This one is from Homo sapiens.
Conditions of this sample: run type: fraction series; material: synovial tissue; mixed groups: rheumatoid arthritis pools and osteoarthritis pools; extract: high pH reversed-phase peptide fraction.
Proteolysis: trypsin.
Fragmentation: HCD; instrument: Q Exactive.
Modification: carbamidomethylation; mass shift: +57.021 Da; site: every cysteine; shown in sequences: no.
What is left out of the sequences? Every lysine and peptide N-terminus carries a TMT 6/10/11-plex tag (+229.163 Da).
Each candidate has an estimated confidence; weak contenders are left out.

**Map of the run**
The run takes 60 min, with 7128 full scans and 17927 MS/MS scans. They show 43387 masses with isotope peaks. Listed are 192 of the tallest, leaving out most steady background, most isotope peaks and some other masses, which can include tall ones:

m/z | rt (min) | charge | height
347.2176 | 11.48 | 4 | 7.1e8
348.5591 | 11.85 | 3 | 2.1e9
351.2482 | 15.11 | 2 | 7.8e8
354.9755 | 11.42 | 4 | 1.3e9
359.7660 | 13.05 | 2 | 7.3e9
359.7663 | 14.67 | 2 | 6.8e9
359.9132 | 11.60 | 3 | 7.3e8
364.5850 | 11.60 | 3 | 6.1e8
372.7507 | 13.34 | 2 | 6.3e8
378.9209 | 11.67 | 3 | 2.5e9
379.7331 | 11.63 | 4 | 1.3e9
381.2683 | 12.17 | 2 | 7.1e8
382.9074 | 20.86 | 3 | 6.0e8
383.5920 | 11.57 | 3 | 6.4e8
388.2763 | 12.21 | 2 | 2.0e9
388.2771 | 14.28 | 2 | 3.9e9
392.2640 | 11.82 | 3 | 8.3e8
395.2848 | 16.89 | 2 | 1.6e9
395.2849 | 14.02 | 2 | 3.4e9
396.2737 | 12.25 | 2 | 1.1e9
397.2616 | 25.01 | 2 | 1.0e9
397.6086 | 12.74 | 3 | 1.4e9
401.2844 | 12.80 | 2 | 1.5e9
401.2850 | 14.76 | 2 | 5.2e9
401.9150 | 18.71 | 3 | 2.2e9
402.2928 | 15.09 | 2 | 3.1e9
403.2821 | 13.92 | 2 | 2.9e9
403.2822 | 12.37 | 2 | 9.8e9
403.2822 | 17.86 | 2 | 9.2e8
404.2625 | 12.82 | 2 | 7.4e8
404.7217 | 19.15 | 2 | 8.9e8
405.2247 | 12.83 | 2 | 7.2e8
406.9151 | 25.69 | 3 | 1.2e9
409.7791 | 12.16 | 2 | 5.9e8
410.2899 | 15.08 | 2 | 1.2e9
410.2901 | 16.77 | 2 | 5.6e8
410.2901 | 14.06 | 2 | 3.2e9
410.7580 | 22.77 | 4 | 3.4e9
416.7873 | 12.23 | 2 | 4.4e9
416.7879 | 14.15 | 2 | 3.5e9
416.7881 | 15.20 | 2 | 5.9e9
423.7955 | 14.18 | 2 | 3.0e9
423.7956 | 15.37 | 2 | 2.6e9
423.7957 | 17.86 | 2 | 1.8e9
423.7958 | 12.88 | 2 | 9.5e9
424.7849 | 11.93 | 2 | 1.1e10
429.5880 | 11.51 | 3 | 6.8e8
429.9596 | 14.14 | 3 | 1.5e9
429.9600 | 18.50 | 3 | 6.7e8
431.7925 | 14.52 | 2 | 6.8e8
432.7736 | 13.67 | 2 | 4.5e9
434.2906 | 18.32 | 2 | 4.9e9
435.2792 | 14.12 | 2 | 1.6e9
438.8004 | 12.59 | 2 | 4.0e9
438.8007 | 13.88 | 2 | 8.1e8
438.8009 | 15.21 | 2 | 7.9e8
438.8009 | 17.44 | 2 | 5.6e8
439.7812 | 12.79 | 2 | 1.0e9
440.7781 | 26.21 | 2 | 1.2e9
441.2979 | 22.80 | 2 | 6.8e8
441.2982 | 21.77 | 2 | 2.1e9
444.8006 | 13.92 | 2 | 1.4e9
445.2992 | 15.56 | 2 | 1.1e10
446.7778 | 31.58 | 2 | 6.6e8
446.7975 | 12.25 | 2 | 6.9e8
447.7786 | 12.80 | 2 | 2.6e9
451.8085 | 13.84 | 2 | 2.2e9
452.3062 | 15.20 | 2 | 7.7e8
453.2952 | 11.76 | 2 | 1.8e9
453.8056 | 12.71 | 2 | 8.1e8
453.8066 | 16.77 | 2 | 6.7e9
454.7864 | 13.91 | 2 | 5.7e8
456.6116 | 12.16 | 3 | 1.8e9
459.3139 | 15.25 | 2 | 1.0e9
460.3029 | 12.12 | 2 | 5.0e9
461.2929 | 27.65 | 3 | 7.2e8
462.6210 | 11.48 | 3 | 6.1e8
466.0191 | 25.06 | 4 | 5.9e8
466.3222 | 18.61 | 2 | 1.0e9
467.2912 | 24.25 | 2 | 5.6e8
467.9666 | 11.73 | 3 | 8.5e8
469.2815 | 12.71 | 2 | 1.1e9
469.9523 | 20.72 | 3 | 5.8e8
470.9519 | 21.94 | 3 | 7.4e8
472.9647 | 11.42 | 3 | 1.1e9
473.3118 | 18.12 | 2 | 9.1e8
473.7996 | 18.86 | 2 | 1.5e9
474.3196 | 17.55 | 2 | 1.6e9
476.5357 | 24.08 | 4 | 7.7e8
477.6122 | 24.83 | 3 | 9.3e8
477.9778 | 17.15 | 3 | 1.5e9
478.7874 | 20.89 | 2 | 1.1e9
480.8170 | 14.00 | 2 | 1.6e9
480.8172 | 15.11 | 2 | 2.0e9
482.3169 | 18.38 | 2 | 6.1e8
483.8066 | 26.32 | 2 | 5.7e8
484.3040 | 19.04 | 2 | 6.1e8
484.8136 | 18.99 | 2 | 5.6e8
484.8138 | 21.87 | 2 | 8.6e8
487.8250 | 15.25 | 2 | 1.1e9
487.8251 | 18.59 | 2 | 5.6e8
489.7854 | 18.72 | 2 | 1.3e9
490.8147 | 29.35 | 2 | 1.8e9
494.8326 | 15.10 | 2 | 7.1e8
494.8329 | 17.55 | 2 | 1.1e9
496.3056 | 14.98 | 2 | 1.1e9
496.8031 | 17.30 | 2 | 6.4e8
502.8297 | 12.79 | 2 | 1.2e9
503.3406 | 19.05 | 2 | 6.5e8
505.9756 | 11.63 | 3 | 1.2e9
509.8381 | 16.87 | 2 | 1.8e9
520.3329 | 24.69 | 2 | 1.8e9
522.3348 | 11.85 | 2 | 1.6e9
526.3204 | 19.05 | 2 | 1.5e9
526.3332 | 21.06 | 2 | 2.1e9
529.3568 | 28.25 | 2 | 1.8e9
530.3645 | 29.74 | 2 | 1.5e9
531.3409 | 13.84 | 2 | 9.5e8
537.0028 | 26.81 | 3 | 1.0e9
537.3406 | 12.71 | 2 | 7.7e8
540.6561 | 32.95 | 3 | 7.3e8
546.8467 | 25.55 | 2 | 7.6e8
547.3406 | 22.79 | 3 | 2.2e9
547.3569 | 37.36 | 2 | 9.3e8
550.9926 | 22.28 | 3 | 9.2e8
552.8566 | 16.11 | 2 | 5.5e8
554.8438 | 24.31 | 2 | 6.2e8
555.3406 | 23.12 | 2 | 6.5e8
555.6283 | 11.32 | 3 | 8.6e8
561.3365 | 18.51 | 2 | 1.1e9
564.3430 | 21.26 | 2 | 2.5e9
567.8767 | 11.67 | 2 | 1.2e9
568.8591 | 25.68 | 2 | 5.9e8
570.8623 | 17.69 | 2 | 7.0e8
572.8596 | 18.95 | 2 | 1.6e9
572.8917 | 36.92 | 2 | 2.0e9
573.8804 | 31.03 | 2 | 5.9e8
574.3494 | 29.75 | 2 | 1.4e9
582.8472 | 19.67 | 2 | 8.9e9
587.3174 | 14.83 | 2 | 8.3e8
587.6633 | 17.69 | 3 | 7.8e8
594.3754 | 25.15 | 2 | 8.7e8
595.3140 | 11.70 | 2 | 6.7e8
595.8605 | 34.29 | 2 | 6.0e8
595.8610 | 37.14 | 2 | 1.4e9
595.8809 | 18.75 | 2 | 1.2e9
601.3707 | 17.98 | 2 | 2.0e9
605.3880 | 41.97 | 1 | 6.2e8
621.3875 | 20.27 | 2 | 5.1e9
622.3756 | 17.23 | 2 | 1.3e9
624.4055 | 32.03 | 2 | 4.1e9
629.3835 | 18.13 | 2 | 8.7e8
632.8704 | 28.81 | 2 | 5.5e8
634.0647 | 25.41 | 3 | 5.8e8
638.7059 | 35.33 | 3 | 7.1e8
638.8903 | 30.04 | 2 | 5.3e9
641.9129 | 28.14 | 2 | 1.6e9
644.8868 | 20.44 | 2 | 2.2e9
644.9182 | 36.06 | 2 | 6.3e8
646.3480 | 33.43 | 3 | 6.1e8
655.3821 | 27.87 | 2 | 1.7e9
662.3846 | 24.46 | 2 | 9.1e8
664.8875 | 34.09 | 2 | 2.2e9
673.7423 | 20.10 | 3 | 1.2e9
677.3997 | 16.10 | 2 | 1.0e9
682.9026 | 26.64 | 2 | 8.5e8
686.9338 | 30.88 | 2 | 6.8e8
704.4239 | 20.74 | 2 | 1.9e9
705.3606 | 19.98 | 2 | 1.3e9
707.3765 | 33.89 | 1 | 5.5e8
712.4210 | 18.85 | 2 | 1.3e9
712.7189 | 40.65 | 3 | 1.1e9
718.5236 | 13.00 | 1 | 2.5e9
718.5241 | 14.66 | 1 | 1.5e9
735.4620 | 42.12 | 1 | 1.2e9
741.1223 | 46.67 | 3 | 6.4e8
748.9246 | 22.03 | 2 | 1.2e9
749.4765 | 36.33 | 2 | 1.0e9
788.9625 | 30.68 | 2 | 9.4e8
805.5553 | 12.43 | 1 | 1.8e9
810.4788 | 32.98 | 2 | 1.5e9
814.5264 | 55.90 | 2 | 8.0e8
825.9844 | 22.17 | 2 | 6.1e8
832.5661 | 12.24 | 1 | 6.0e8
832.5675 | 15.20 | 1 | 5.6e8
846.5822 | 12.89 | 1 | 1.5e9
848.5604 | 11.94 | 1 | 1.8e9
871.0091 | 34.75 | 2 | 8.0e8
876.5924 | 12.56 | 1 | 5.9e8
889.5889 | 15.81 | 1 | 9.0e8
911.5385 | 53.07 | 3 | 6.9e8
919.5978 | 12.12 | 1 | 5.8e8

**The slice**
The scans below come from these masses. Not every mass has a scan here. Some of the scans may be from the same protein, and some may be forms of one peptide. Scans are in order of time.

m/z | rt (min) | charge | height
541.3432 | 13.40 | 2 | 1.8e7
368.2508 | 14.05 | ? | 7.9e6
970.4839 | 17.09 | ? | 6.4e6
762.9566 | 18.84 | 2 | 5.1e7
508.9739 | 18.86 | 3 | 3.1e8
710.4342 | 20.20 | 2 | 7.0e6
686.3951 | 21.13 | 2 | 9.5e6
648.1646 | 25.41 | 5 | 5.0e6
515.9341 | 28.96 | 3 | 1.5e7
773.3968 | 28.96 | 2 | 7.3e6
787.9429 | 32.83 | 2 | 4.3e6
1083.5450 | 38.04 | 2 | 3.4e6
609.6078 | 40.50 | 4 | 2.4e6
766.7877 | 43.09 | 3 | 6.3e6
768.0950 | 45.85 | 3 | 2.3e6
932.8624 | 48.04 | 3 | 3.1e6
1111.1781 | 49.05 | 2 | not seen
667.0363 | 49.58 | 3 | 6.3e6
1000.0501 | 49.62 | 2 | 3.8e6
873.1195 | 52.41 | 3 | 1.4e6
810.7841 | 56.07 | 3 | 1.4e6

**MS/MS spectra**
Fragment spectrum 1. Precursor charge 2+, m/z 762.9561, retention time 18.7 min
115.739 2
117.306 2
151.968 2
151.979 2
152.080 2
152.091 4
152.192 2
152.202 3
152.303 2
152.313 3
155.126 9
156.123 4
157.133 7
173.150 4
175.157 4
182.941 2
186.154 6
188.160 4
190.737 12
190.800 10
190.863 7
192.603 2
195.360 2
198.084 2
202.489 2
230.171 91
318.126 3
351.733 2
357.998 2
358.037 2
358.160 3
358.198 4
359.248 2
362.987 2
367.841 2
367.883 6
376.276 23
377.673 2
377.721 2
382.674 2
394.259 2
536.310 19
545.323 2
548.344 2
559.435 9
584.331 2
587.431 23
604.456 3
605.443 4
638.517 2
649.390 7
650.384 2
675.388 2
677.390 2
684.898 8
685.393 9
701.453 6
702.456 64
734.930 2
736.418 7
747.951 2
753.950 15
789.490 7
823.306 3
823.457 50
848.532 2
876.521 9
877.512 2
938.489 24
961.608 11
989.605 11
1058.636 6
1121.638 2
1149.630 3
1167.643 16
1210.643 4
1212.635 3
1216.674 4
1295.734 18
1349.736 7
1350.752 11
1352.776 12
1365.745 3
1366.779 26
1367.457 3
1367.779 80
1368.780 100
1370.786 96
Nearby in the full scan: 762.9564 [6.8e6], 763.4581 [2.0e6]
Best candidate: KDSSLCK [firm]
Labelled peaks: 376.276 is y1, 536.310 is y2, 649.390 is y3, 736.418 is y4, 823.457 is y5, 938.489 is y6, 587.431 is b1, 702.456 is b2, 789.490 is b3, 876.521 is b4, 989.605 is b5, 1149.630 is b6, 359.248 is y1-17, 559.435 is a1, 961.608 is a5, 1121.638 is a6, 753.950 is precursor-18(2+), 230.171 is whole tag

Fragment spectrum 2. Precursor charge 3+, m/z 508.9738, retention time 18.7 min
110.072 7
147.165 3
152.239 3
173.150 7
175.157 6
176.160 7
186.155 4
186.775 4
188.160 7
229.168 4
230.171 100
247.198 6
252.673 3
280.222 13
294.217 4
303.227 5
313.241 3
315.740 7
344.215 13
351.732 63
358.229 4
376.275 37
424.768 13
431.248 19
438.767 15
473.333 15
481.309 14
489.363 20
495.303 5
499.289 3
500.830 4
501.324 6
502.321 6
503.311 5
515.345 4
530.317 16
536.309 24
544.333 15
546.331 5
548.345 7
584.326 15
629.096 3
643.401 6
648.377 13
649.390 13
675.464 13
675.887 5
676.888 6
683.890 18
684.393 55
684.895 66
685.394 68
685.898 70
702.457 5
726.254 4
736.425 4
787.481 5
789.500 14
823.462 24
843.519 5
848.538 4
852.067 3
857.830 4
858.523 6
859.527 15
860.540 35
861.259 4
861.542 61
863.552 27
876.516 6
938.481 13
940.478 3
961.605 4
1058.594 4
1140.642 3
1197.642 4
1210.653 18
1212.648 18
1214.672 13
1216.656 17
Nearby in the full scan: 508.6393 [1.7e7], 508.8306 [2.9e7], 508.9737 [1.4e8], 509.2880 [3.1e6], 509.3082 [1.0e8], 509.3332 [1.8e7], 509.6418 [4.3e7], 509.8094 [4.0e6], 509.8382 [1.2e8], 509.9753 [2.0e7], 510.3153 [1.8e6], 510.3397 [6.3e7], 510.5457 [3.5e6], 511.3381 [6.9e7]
Same neutral mass as scan 1, at another charge and at about the same time. The peaks in common include scan 1's b3, b4, y1, y2, y3, y4, y5 and y6.
Best candidate: KDSSLCK [firm]
Labelled peaks: 376.275 is y1, 536.309 is y2, 649.390 is y3, 736.425 is y4, 823.462 is y5, 938.481 is y6, 294.217 is b1(2+), 702.457 is b2, 351.732 is b2(2+), 789.500 is b3, 876.516 is b4, 438.767 is b4(2+), 495.303 is b5(2+), 858.523 is b4-18, 230.171 is whole tag

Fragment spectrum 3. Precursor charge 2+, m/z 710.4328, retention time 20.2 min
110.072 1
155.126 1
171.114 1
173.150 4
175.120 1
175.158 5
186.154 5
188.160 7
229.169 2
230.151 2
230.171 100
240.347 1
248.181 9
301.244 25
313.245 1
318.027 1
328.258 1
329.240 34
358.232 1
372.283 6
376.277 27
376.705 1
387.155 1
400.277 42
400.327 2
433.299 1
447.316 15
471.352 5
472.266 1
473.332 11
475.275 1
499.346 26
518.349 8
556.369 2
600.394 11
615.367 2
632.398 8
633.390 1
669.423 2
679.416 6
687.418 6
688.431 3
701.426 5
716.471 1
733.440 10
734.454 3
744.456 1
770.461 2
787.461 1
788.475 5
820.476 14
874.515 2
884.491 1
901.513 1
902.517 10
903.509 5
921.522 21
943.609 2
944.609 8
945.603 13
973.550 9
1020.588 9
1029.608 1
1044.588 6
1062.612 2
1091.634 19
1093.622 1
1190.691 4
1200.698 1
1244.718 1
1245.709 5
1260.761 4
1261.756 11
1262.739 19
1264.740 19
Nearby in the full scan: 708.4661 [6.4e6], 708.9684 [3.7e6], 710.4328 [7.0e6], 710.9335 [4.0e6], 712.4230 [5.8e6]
Best candidate: no confident match

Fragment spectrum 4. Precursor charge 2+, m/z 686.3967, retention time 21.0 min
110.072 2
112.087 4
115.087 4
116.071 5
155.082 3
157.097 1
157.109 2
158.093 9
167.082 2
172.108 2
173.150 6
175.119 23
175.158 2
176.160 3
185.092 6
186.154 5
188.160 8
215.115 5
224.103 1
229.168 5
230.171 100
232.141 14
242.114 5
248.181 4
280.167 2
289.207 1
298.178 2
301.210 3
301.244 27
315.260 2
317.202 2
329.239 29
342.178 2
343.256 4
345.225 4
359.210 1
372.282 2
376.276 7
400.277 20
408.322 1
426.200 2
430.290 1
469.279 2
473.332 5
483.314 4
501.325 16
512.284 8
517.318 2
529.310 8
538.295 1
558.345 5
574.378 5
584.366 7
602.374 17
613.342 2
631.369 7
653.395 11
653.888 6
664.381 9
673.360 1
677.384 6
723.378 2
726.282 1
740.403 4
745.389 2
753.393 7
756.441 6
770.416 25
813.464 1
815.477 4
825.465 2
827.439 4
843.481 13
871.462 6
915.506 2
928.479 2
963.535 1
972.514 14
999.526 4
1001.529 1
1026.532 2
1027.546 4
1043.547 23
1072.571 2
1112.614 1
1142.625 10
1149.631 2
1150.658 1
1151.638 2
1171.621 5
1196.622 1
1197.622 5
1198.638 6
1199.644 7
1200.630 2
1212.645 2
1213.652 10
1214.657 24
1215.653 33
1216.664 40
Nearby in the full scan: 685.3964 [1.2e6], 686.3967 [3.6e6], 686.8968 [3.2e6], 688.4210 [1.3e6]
Best candidate: VATTPGSPSLGR [firm]
Labelled peaks: 175.119 is y1, 232.141 is y2, 345.225 is y3, 529.310 is y5, 673.360 is y7, 770.416 is y8, 871.462 is y9, 972.514 is y10, 1043.547 is y11, 329.239 is b1, 400.277 is b2, 501.325 is b3, 602.374 is b4, 756.441 is b6, 843.481 is b7, 157.109 is y1-18, 158.093 is y1-17, 215.115 is y2-17, 512.284 is y5-17, 753.393 is y8-17, 1026.532 is y11-17, 483.314 is b3-18, 584.366 is b4-18, 825.465 is b7-18, 301.244 is a1, 372.282 is a2, 473.332 is a3, 574.378 is a4, 677.384 is precursor-18(2+), 155.082 is int. PG, 157.097 is int. SP-28, 167.082 is int. SP-18, 185.092 is int. SP, 224.103 is int. PGS-18, 242.114 is int. PGS, 280.167 is int. PSL-18, 298.178 is int. PSL, 426.200 is int. PGSPS, 112.087 is imm. R-17, 230.171 is whole tag

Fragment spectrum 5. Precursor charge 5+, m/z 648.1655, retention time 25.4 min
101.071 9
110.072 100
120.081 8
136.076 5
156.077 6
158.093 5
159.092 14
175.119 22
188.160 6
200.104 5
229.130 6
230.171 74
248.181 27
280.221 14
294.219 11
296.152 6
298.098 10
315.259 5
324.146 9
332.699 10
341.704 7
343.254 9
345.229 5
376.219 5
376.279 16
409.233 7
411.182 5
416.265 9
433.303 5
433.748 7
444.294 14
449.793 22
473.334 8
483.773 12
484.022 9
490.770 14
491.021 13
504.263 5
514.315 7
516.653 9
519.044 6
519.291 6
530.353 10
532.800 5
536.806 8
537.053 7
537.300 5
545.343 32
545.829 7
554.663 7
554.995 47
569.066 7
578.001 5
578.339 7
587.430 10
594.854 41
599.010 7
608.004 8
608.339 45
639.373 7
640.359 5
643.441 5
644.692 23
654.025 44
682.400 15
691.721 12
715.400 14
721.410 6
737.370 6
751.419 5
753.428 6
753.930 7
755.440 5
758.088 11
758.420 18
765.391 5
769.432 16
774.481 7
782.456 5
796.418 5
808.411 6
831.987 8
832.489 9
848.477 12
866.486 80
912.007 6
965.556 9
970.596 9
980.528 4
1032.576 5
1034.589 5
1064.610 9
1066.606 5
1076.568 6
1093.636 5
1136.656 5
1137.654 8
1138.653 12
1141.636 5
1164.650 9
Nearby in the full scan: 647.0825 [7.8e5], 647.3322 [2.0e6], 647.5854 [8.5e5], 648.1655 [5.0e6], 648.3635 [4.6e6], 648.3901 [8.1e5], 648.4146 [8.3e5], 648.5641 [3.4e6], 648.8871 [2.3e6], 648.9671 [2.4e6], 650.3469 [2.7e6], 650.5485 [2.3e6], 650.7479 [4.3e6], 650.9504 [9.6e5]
Best candidate: KPVDEYKDCHLAQVPSHTVVAR [firm]
Labelled peaks: 175.119 is y1, 345.229 is y3, 444.294 is y4, 545.343 is y5, 682.400 is y6, 341.704 is y6(2+), 769.432 is y7, 866.486 is y8, 433.748 is y8(2+), 965.556 is y9, 1164.650 is y11, 639.373 is y12(2+), 587.430 is b1, 294.219 is b1(2+), 449.793 is b4(2+), 514.315 is b5(2+), 774.481 is b7(2+), 516.653 is b7(3+), 831.987 is b8(2+), 554.995 is b8(3+), 912.007 is b9(2+), 608.339 is b9(3+), 980.528 is b10(2+), 654.025 is b10(3+), 691.721 is b11(3+), 715.400 is b12(3+), 758.088 is b13(3+), 158.093 is y1-17, 229.130 is y2-17, 332.699 is y6-18(2+), 751.419 is y7-18, 376.219 is y7-18(2+), 848.477 is y8-18, 200.104 is int. AQ, 298.098 is int. CH, 411.182 is int. CHL, 101.071 is imm. Q, 110.072 is imm. H, 136.076 is imm. Y, 230.171 is whole tag, 758.420 is b13(3+) isotope, 832.489 is b8(2+) isotope

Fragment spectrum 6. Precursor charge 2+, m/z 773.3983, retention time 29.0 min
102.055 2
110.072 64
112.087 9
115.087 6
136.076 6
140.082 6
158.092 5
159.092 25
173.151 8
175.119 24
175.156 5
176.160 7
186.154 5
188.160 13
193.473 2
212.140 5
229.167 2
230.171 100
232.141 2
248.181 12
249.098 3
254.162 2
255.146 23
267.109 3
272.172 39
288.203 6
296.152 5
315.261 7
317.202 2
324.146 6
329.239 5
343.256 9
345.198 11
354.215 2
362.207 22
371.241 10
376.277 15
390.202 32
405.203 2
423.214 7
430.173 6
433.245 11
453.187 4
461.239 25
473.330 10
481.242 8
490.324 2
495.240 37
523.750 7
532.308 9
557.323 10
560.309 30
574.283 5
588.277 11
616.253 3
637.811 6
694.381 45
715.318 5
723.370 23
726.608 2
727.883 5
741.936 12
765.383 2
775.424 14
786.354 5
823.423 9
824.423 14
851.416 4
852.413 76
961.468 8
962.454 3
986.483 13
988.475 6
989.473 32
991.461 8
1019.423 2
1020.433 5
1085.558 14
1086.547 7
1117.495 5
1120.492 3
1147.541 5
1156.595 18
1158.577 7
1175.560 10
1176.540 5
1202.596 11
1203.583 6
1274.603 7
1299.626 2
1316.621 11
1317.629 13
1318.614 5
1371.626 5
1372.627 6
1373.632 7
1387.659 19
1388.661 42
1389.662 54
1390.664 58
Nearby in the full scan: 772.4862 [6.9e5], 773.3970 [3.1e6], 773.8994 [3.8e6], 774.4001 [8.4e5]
Best candidate: CAVYEHWVPR [firm]
Labelled peaks: 175.119 is y1, 272.172 is y2, 371.241 is y3, 557.323 is y4, 694.381 is y5, 823.423 is y6, 986.483 is y7, 1085.558 is y8, 1156.595 is y9, 390.202 is b1, 461.239 is b2, 560.309 is b3, 723.370 is b4, 852.413 is b5, 989.473 is b6, 495.240 is b6(2+), 1175.560 is b7, 588.277 is b7(2+), 637.811 is b8(2+), 158.092 is y1-17, 254.162 is y2-18, 255.146 is y2-17, 354.215 is y3-17, 362.207 is a1, 433.245 is a2, 532.308 is a3, 824.423 is a5, 249.098 is int. EH-18, 267.109 is int. EH, 296.152 is int. HW-28, 324.146 is int. HW, 423.214 is int. HWV, 430.173 is int. YEH, 453.187 is int. EHW, 616.253 is int. YEHW, 102.055 is imm. E, 110.072 is imm. H, 112.087 is imm. R-17, 136.076 is imm. Y, 159.092 is imm. W, 230.171 is whole tag

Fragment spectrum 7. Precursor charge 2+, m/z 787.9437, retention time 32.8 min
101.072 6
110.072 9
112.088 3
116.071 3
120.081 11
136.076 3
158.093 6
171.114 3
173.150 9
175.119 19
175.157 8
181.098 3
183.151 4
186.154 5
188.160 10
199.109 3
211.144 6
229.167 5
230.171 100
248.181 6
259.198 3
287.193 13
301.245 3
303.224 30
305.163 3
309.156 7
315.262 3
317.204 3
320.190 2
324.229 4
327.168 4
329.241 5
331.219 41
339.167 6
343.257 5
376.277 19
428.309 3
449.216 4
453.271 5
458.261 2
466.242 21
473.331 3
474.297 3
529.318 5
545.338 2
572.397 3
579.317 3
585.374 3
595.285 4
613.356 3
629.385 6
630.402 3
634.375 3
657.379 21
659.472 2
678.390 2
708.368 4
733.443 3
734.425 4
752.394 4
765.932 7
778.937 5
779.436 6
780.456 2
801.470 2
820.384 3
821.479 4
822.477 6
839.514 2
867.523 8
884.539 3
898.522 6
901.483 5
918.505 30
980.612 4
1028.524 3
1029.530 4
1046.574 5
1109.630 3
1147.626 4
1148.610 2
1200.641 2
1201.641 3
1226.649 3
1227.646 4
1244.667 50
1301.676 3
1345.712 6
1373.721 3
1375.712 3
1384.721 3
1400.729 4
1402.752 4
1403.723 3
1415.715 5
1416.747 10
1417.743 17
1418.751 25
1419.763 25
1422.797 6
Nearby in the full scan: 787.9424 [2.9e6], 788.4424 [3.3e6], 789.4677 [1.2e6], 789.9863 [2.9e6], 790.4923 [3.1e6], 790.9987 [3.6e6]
Best candidate: TPTQPLLESGFR [firm]
Labelled peaks: 175.119 is y1, 466.242 is y4, 595.285 is y5, 708.368 is y6, 918.505 is y8, 1046.574 is y9, 1147.626 is y10, 1244.667 is y11, 331.219 is b1, 529.318 is b3, 657.379 is b4, 867.523 is b6, 980.612 is b7, 1109.630 is b8, 158.093 is y1-17, 305.163 is y2-17, 449.216 is y4-17, 901.483 is y8-17, 1029.530 is y9-17, 1226.649 is y11-18, 1227.646 is y11-17, 303.224 is a1, 629.385 is a4, 778.937 is precursor-18(2+), 779.436 is precursor-17(2+), 309.156 is int. PTQ-18, 324.229 is int. PLL, 327.168 is int. PTQ, 453.271 is int. PLLE, 101.072 is imm. Q, 112.088 is imm. R-17, 120.081 is imm. F, 230.171 is whole tag

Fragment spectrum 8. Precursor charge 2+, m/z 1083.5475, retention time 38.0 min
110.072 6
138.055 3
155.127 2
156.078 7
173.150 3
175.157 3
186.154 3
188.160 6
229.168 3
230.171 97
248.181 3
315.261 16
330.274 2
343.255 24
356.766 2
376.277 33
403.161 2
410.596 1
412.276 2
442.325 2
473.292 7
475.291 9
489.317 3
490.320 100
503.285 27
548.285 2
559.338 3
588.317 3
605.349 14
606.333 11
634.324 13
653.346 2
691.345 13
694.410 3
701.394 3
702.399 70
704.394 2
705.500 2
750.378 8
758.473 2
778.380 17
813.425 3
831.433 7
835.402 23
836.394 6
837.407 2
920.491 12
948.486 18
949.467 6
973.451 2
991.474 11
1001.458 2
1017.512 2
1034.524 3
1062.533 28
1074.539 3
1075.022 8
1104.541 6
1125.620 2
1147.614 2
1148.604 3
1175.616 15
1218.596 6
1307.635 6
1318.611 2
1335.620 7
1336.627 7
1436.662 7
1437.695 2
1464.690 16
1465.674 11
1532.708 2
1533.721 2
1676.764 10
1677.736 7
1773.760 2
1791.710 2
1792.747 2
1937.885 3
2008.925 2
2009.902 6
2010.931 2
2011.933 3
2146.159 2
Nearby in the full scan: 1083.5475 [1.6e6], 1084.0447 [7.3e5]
Best candidate: LCMGSGLNLCEPN(deam)NK [firm]
Labelled peaks: 376.277 is y1, 490.320 is y2, 605.349 is y3, 702.399 is y4, 831.433 is y5, 991.474 is y6, 1218.596 is y8, 343.255 is b1, 503.285 is b2, 634.324 is b3, 691.345 is b4, 778.380 is b5, 835.402 is b6, 948.486 is b7, 1062.533 is b8, 1175.616 is b9, 1464.690 is b11, 1676.764 is b13, 473.292 is y2-17, 588.317 is y3-17, 813.425 is y5-18, 973.451 is y6-18, 1318.611 is b10-17, 315.261 is a1, 475.291 is a2, 606.333 is a3, 920.491 is a7, 1147.614 is a9, 1074.539 is precursor-18(2+), 1075.022 is precursor-17(2+), 230.171 is whole tag

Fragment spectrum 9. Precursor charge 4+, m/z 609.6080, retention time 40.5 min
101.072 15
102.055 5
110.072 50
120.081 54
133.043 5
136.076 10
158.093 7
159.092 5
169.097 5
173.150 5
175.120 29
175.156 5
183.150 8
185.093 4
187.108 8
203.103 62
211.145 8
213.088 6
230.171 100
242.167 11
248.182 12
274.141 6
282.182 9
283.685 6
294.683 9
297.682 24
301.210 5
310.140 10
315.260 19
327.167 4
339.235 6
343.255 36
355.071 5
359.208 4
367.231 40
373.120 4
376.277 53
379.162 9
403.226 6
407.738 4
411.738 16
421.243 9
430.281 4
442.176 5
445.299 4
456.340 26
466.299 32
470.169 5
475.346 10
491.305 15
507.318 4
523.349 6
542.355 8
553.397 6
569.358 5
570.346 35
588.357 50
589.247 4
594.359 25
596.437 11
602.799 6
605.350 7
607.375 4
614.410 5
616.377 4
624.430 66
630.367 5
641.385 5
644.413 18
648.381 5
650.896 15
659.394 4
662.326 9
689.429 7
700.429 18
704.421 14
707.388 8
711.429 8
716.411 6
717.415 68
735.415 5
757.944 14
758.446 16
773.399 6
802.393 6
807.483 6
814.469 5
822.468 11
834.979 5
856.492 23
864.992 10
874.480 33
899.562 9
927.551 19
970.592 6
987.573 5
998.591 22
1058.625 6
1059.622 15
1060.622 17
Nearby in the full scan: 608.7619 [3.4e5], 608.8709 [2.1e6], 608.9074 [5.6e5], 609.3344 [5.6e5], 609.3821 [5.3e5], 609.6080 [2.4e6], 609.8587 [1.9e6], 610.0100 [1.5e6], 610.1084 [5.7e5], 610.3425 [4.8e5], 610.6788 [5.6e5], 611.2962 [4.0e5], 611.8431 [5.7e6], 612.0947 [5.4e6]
Best candidate: HVQIDVDVSKPDLTAALR [firm]
Labelled peaks: 175.120 is y1, 430.281 is y4, 644.413 is y6, 856.492 is y8, 607.375 is y9(2+), 650.896 is y10(2+), 700.429 is y11(2+), 757.944 is y12(2+), 807.483 is y13(2+), 864.992 is y14(2+), 367.231 is b1, 466.299 is b2, 594.359 is b3, 297.682 is b3(2+), 822.468 is b5, 411.738 is b5(2+), 158.093 is y1-17, 689.429 is b4-18, 403.226 is b5-17(2+), 339.235 is a1, 605.350 is precursor-17(4+), 542.355 is int. SKP, 570.346 is int. KPD, 659.394 is int. DVSK, 101.072 is imm. Q, 110.072 is imm. H, 230.171 is whole tag, 758.446 is y12(2+) isotope

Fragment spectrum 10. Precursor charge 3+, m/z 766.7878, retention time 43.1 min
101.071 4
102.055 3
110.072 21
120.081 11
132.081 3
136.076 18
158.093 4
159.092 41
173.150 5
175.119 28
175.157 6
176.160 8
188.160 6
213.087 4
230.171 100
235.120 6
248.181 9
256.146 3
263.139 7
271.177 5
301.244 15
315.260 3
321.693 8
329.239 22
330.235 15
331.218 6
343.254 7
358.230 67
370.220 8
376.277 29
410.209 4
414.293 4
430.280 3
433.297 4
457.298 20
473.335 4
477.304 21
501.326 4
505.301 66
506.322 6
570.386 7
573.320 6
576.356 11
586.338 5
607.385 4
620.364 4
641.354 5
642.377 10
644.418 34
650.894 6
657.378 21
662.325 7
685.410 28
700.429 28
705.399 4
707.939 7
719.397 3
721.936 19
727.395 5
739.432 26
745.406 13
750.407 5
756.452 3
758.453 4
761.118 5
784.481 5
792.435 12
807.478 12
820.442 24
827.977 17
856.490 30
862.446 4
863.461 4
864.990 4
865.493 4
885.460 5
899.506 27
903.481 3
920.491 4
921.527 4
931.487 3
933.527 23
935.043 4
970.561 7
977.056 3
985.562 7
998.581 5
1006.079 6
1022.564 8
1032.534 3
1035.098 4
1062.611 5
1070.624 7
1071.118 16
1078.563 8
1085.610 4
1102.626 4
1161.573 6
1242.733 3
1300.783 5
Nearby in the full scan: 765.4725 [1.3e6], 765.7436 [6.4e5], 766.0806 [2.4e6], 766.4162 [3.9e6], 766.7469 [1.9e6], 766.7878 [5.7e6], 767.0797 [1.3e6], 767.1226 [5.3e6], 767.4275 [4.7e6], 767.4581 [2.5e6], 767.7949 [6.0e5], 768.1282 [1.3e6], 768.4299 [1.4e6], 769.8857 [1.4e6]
Relative to scan 9, this peptide measures about 137.06 Da lighter. The peaks in common include that scan's y1, y4, y8, y9(2+), y10(2+), y11(2+), y13(2+) and y14(2+). Shifted by that mass: that scan's b2 to 329.239 (b1 here), b3 to 457.298 (b2 here), b5 to 685.410 (b4 here).
Best candidate: VQIDVDVSKPDLTAALR [firm]
Labelled peaks: 175.119 is y1, 430.280 is y4, 856.490 is y8, 607.385 is y9(2+), 1300.783 is y10, 650.894 is y10(2+), 700.429 is y11(2+), 807.478 is y13(2+), 864.990 is y14(2+), 921.527 is y15(2+), 985.562 is y16(2+), 657.378 is y16(3+), 329.239 is b1, 457.298 is b2, 570.386 is b3, 685.410 is b4, 784.481 is b5, 899.506 is b6, 998.581 is b7, 1085.610 is b8, 721.936 is b9(2+), 827.977 is b11(2+), 935.043 is b13(2+), 970.561 is b14(2+), 1006.079 is b15(2+), 158.093 is y1-17, 271.177 is y2-17, 642.377 is y10-17(2+), 977.056 is y16-17(2+), 301.244 is a1, 761.118 is precursor-17(3+), 101.071 is imm. Q, 230.171 is whole tag, 865.493 is y14(2+) isotope

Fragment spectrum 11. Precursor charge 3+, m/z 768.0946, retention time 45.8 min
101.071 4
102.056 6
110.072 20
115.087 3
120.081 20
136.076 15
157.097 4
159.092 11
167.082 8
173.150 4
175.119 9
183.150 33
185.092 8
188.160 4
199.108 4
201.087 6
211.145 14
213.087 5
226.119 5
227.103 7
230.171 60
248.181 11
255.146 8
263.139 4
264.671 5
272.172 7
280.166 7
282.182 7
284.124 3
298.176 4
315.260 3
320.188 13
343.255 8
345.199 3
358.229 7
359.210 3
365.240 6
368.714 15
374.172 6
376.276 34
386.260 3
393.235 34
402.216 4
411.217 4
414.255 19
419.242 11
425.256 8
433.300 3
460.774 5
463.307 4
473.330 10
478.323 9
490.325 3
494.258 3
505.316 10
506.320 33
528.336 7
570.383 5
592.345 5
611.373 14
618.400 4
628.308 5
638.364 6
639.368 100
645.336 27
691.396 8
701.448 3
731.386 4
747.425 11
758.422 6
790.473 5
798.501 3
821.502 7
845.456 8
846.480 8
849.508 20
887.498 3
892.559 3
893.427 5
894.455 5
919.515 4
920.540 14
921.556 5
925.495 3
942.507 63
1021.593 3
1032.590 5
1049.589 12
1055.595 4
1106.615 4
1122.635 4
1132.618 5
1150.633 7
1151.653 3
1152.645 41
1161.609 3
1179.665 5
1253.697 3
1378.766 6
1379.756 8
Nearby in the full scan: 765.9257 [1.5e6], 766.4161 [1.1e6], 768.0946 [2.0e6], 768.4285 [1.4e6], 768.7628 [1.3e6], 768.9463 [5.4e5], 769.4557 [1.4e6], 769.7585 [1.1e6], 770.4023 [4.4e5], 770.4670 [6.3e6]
Best candidate: PSPQPLAETPIPSLPEFPR [firm]
Labelled peaks: 175.119 is y1, 272.172 is y2, 419.242 is y3, 645.336 is y5, 758.422 is y6, 845.456 is y7, 942.507 is y8, 1055.595 is y9, 1152.645 is y10, 1253.697 is y11, 414.255 is b2, 639.368 is b4, 849.508 is b6, 920.540 is b7, 1049.589 is b8, 1150.633 is b9, 255.146 is y2-17, 402.216 is y3-17, 628.308 is y5-17, 1132.618 is b9-18, 386.260 is a2, 611.373 is a4, 1021.593 is a8, 1122.635 is a9, 280.166 is int. IPS-18, 282.182 is int. PLA, 298.176 is int. IPS, 374.172 is int. PEF, 101.071 is imm. Q, 102.056 is imm. E, 120.081 is imm. F, 230.171 is whole tag

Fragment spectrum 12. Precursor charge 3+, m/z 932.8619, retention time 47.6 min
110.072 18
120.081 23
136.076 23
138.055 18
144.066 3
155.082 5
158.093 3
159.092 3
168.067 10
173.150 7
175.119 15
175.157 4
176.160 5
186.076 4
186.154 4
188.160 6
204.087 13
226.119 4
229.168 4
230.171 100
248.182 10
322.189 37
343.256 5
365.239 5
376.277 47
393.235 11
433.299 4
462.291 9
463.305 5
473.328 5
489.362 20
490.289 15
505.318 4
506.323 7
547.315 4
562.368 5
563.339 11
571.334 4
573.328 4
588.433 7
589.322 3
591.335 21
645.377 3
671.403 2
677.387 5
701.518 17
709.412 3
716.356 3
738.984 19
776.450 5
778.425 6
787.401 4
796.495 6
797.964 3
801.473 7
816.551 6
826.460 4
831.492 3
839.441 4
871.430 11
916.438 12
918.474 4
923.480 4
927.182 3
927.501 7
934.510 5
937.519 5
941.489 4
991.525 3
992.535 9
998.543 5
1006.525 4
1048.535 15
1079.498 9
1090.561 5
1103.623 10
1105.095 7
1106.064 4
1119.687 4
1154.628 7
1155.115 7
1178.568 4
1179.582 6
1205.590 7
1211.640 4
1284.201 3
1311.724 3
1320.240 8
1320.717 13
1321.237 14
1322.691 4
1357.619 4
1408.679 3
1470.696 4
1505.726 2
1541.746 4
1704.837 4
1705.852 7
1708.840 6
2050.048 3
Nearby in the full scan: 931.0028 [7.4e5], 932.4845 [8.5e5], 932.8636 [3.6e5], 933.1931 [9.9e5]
Best candidate: PYTPISSDDDKGFVDLVIK [firm]
Labelled peaks: 376.277 is y1, 489.362 is y2, 588.433 is y3, 701.518 is y4, 816.551 is y5, 1119.687 is y8, 738.984 is y9(2+), 796.495 is y10(2+), 998.543 is y14(2+), 1103.623 is y16(2+), 490.289 is b2, 591.335 is b3, 801.473 is b5, 1090.561 is b8, 1205.590 is b9, 839.441 is b11(2+), 941.489 is b13(2+), 1048.535 is b15(2+), 1105.095 is b16(2+), 1154.628 is b17(2+), 573.328 is b3-18, 462.291 is a2, 563.339 is a3, 927.182 is precursor-17(3+), 677.387 is int. DKGF, 120.081 is imm. F, 136.076 is imm. Y, 230.171 is whole tag

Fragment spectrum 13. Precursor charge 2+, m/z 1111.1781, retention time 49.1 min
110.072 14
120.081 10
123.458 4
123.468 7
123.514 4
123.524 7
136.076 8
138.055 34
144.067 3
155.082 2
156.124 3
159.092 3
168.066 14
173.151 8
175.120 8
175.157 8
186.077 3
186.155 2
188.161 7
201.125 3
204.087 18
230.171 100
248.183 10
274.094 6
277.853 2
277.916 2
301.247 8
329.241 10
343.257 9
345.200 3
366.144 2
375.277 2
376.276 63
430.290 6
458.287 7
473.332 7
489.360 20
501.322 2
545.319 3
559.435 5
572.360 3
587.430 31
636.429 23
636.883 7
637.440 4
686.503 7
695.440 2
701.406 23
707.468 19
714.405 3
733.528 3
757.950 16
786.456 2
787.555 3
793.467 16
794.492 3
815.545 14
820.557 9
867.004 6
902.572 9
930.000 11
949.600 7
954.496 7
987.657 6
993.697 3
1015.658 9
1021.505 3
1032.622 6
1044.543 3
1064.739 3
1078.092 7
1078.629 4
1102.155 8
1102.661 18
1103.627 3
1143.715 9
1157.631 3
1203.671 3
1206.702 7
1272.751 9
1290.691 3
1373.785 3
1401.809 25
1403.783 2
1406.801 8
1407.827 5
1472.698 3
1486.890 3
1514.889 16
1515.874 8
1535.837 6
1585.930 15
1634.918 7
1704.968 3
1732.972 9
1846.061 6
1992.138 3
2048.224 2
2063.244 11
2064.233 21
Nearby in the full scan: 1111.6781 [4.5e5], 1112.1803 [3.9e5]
Best candidate: KVESLQEEIAFLK [firm]
Labelled peaks: 376.276 is y1, 489.360 is y2, 636.429 is y3, 707.468 is y4, 820.557 is y5, 949.600 is y6, 1078.629 is y7, 1206.702 is y8, 1406.801 is y10, 1535.837 is y11, 1634.918 is y12, 587.430 is b1, 686.503 is b2, 815.545 is b3, 902.572 is b4, 1015.658 is b5, 1143.715 is b6, 572.360 is b6(2+), 1272.751 is b7, 636.883 is b7(2+), 1401.809 is b8, 701.406 is b8(2+), 1514.889 is b9, 757.950 is b9(2+), 1585.930 is b10, 793.467 is b10(2+), 1732.972 is b11, 867.004 is b11(2+), 1846.061 is b12, 559.435 is a1, 787.555 is a3, 987.657 is a5, 1486.890 is a9, 1102.155 is precursor-18(2+), 1102.661 is precursor-17(2+), 201.125 is int. SL, 120.081 is imm. F, 230.171 is whole tag

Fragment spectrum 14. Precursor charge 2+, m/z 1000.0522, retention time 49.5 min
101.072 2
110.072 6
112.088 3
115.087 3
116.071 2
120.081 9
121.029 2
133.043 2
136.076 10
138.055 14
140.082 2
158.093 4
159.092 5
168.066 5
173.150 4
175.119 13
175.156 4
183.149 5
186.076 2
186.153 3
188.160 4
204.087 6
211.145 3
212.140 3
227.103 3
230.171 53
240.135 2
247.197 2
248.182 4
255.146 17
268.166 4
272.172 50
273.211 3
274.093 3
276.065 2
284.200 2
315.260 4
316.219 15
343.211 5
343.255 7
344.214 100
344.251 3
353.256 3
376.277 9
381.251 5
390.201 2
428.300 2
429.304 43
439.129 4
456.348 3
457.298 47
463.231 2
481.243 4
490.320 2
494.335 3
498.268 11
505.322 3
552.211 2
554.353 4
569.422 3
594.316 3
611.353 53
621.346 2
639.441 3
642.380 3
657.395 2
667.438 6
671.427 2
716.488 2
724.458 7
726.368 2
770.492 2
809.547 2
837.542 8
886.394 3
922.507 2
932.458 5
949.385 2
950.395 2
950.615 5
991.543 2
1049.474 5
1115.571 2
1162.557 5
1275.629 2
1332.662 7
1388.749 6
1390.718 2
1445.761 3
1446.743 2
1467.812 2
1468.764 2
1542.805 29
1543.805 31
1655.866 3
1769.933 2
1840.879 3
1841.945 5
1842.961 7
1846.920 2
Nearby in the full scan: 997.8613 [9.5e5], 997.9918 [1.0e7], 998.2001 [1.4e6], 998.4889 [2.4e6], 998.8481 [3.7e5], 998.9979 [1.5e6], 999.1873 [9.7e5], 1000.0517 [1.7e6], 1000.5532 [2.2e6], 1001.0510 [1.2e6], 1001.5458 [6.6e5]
Best candidate: NIPIGLLYCDLPEPR [firm]
Labelled peaks: 175.119 is y1, 272.172 is y2, 498.268 is y4, 611.353 is y5, 1049.474 is y8, 1162.557 is y9, 1332.662 is y11, 1445.761 is y12, 1542.805 is y13, 344.214 is b1, 457.298 is b2, 554.353 is b3, 667.438 is b4, 724.458 is b5, 837.542 is b6, 1388.749 is b10, 158.093 is y1-17, 255.146 is y2-17, 481.243 is y4-17, 316.219 is a1, 429.304 is a2, 639.441 is a4, 809.547 is a6, 991.543 is precursor-17(2+), 183.149 is int. IP-28, 211.145 is int. IP, 227.103 is int. PE, 268.166 is int. PIG, 276.065 is int. CD, 284.200 is int. IGL, 381.251 is int. IPIG, 439.129 is int. YCD, 494.335 is int. PIGLL, 552.211 is int. LYCD, 657.395 is int. PIGLLY, 112.088 is imm. R-17, 133.043 is imm. C(cam), 136.076 is imm. Y, 230.171 is whole tag, 1543.805 is y13 isotope

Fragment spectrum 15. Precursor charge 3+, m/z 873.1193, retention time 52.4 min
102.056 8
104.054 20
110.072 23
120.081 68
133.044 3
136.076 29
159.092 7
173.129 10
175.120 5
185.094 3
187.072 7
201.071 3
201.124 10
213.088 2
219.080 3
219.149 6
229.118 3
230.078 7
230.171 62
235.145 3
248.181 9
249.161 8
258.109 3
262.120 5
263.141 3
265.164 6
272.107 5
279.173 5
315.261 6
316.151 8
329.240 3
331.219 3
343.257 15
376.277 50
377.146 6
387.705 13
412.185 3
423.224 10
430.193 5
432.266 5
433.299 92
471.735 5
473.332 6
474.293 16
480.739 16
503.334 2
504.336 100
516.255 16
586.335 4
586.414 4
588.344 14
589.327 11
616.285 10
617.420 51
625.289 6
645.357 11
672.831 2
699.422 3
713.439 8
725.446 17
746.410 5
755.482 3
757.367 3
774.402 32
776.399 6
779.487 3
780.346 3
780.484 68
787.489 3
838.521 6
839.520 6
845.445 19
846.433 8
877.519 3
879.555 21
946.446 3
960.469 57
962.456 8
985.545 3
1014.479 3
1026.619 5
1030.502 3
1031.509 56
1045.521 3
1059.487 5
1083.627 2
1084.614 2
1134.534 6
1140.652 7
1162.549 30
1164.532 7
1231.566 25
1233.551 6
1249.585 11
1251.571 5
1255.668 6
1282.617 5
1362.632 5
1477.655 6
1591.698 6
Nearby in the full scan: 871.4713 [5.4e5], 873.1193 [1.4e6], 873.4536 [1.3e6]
Best candidate: IMNGEADAMSLDGGFVYIAGK [firm]
Labelled peaks: 376.277 is y1, 433.299 is y2, 504.336 is y3, 617.420 is y4, 780.484 is y5, 879.555 is y6, 1026.619 is y7, 1083.627 is y8, 1140.652 is y9, 343.257 is b1, 474.293 is b2, 588.344 is b3, 645.357 is b4, 774.402 is b5, 845.445 is b6, 960.469 is b7, 1031.509 is b8, 1162.549 is b9, 1249.585 is b10, 757.367 is b5-17, 1014.479 is b8-17, 1231.566 is b10-18, 315.261 is a1, 746.410 is a5, 173.129 is int. SL-28, 187.072 is int. GE, 201.071 is int. MS-18, 201.124 is int. SL, 219.080 is int. MS, 229.118 is int. LD, 230.078 is int. DGG, 235.145 is int. VY-28, 258.109 is int. GEA, 262.120 is int. GGF, 263.141 is int. VY, 316.151 is int. SLD, 377.146 is int. DGGF, 102.056 is imm. E, 104.054 is imm. M, 120.081 is imm. F, 136.076 is imm. Y, 230.171 is whole tag

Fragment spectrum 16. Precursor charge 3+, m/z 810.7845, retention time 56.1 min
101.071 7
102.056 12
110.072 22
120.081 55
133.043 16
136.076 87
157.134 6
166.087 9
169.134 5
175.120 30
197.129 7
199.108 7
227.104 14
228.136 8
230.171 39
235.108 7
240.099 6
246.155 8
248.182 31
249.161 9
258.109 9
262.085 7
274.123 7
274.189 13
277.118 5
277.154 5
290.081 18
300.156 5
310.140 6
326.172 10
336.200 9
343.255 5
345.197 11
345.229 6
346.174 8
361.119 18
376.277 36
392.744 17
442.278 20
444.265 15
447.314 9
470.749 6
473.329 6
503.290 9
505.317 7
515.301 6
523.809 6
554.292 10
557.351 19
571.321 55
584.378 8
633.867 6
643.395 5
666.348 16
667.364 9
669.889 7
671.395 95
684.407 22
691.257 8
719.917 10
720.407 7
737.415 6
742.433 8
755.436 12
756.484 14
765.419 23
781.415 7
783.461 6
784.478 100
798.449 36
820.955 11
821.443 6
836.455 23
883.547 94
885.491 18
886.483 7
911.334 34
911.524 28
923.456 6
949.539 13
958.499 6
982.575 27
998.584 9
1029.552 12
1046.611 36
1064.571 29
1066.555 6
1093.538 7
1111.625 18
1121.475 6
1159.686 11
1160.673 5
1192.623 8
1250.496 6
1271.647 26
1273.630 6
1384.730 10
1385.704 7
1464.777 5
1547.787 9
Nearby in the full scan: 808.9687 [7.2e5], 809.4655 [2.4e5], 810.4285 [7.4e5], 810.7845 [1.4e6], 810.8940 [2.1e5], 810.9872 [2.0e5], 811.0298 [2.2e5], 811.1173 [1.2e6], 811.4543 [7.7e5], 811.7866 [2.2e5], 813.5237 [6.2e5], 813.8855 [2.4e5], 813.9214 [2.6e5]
Best candidate: DVLNLVYLCEALNLPEVAR [firm]
Labelled peaks: 175.120 is y1, 246.155 is y2, 345.229 is y3, 571.321 is y5, 684.407 is y6, 798.449 is y7, 911.524 is y8, 982.575 is y9, 1111.625 is y10, 1271.647 is y11, 1384.730 is y12, 1547.787 is y13, 345.197 is b1, 444.265 is b2, 557.351 is b3, 671.395 is b4, 784.478 is b5, 883.547 is b6, 1046.611 is b7, 1159.686 is b8, 554.292 is y5-17, 781.415 is y7-17, 643.395 is a4, 756.484 is a5, 199.108 is int. PE-28, 227.104 is int. PE, 228.136 is int. LN, 249.161 is int. YL-28, 262.085 is int. CE-28, 274.123 is int. LC, 277.154 is int. YL, 290.081 is int. CE, 300.156 is int. EVA, 326.172 is int. PEV, 361.119 is int. CEA, 102.056 is imm. E, 133.043 is imm. C(cam), 136.076 is imm. Y, 230.171 is whole tag

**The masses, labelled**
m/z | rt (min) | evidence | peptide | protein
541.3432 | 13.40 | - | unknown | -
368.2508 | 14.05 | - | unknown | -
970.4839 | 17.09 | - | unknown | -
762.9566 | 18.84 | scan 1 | KDSSLCK | TF
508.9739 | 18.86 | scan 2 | KDSSLCK | TF
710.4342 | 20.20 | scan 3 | unknown | -
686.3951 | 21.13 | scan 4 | VATTPGSPSLGR | TNS1
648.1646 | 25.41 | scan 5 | KPVDEYKDCHLAQVPSHTVVAR | TF
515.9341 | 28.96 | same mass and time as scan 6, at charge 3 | CAVYEHWVPR | UGDH
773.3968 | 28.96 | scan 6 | CAVYEHWVPR | UGDH
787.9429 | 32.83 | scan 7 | TPTQPLLESGFR | TNS1
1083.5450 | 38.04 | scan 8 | LCMGSGLNLCEPN(deam)NK | TF
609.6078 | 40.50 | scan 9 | HVQIDVDVSKPDLTAALR | VIM
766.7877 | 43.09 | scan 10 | VQIDVDVSKPDLTAALR | VIM
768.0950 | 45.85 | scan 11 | PSPQPLAETPIPSLPEFPR | TNS1
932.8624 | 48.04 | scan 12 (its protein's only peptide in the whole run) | PYTPISSDDDKGFVDLVIK | CYB5R3 (rests on one peptide)
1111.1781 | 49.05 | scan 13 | KVESLQEEIAFLK | VIM
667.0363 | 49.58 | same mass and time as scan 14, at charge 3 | NIPIGLLYCDLPEPR | TF
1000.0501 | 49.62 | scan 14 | NIPIGLLYCDLPEPR | TF
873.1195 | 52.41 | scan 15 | IMNGEADAMSLDGGFVYIAGK | TF
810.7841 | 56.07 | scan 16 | DVLNLVYLCEALNLPEVAR | UGDH

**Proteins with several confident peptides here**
- Scans 1, 2, 5, 8, 14 and 15: 5 peptides of Serotransferrin (TF, P02787). These scans cover residues 148-162, 252-273, 400-420 and 509-530 of its 698 residues.
- Scans 4, 7 and 11: 3 peptides of Tensin-1 (TNS1, Q9HBL0). These scans cover residues 805-823, 1209-1220 and 1367-1378 of its 1839 residues.
- Scans 6 and 16: 2 peptides of UDP-glucose 6-dehydrogenase (UGDH, O60701). These scans cover residues 196-205 and 280-298 of its 494 residues.
- Scans 9, 10 and 13: 3 peptides of Vimentin (VIM, P08670). These scans cover residues 223-235 and 253-270 of its 466 residues.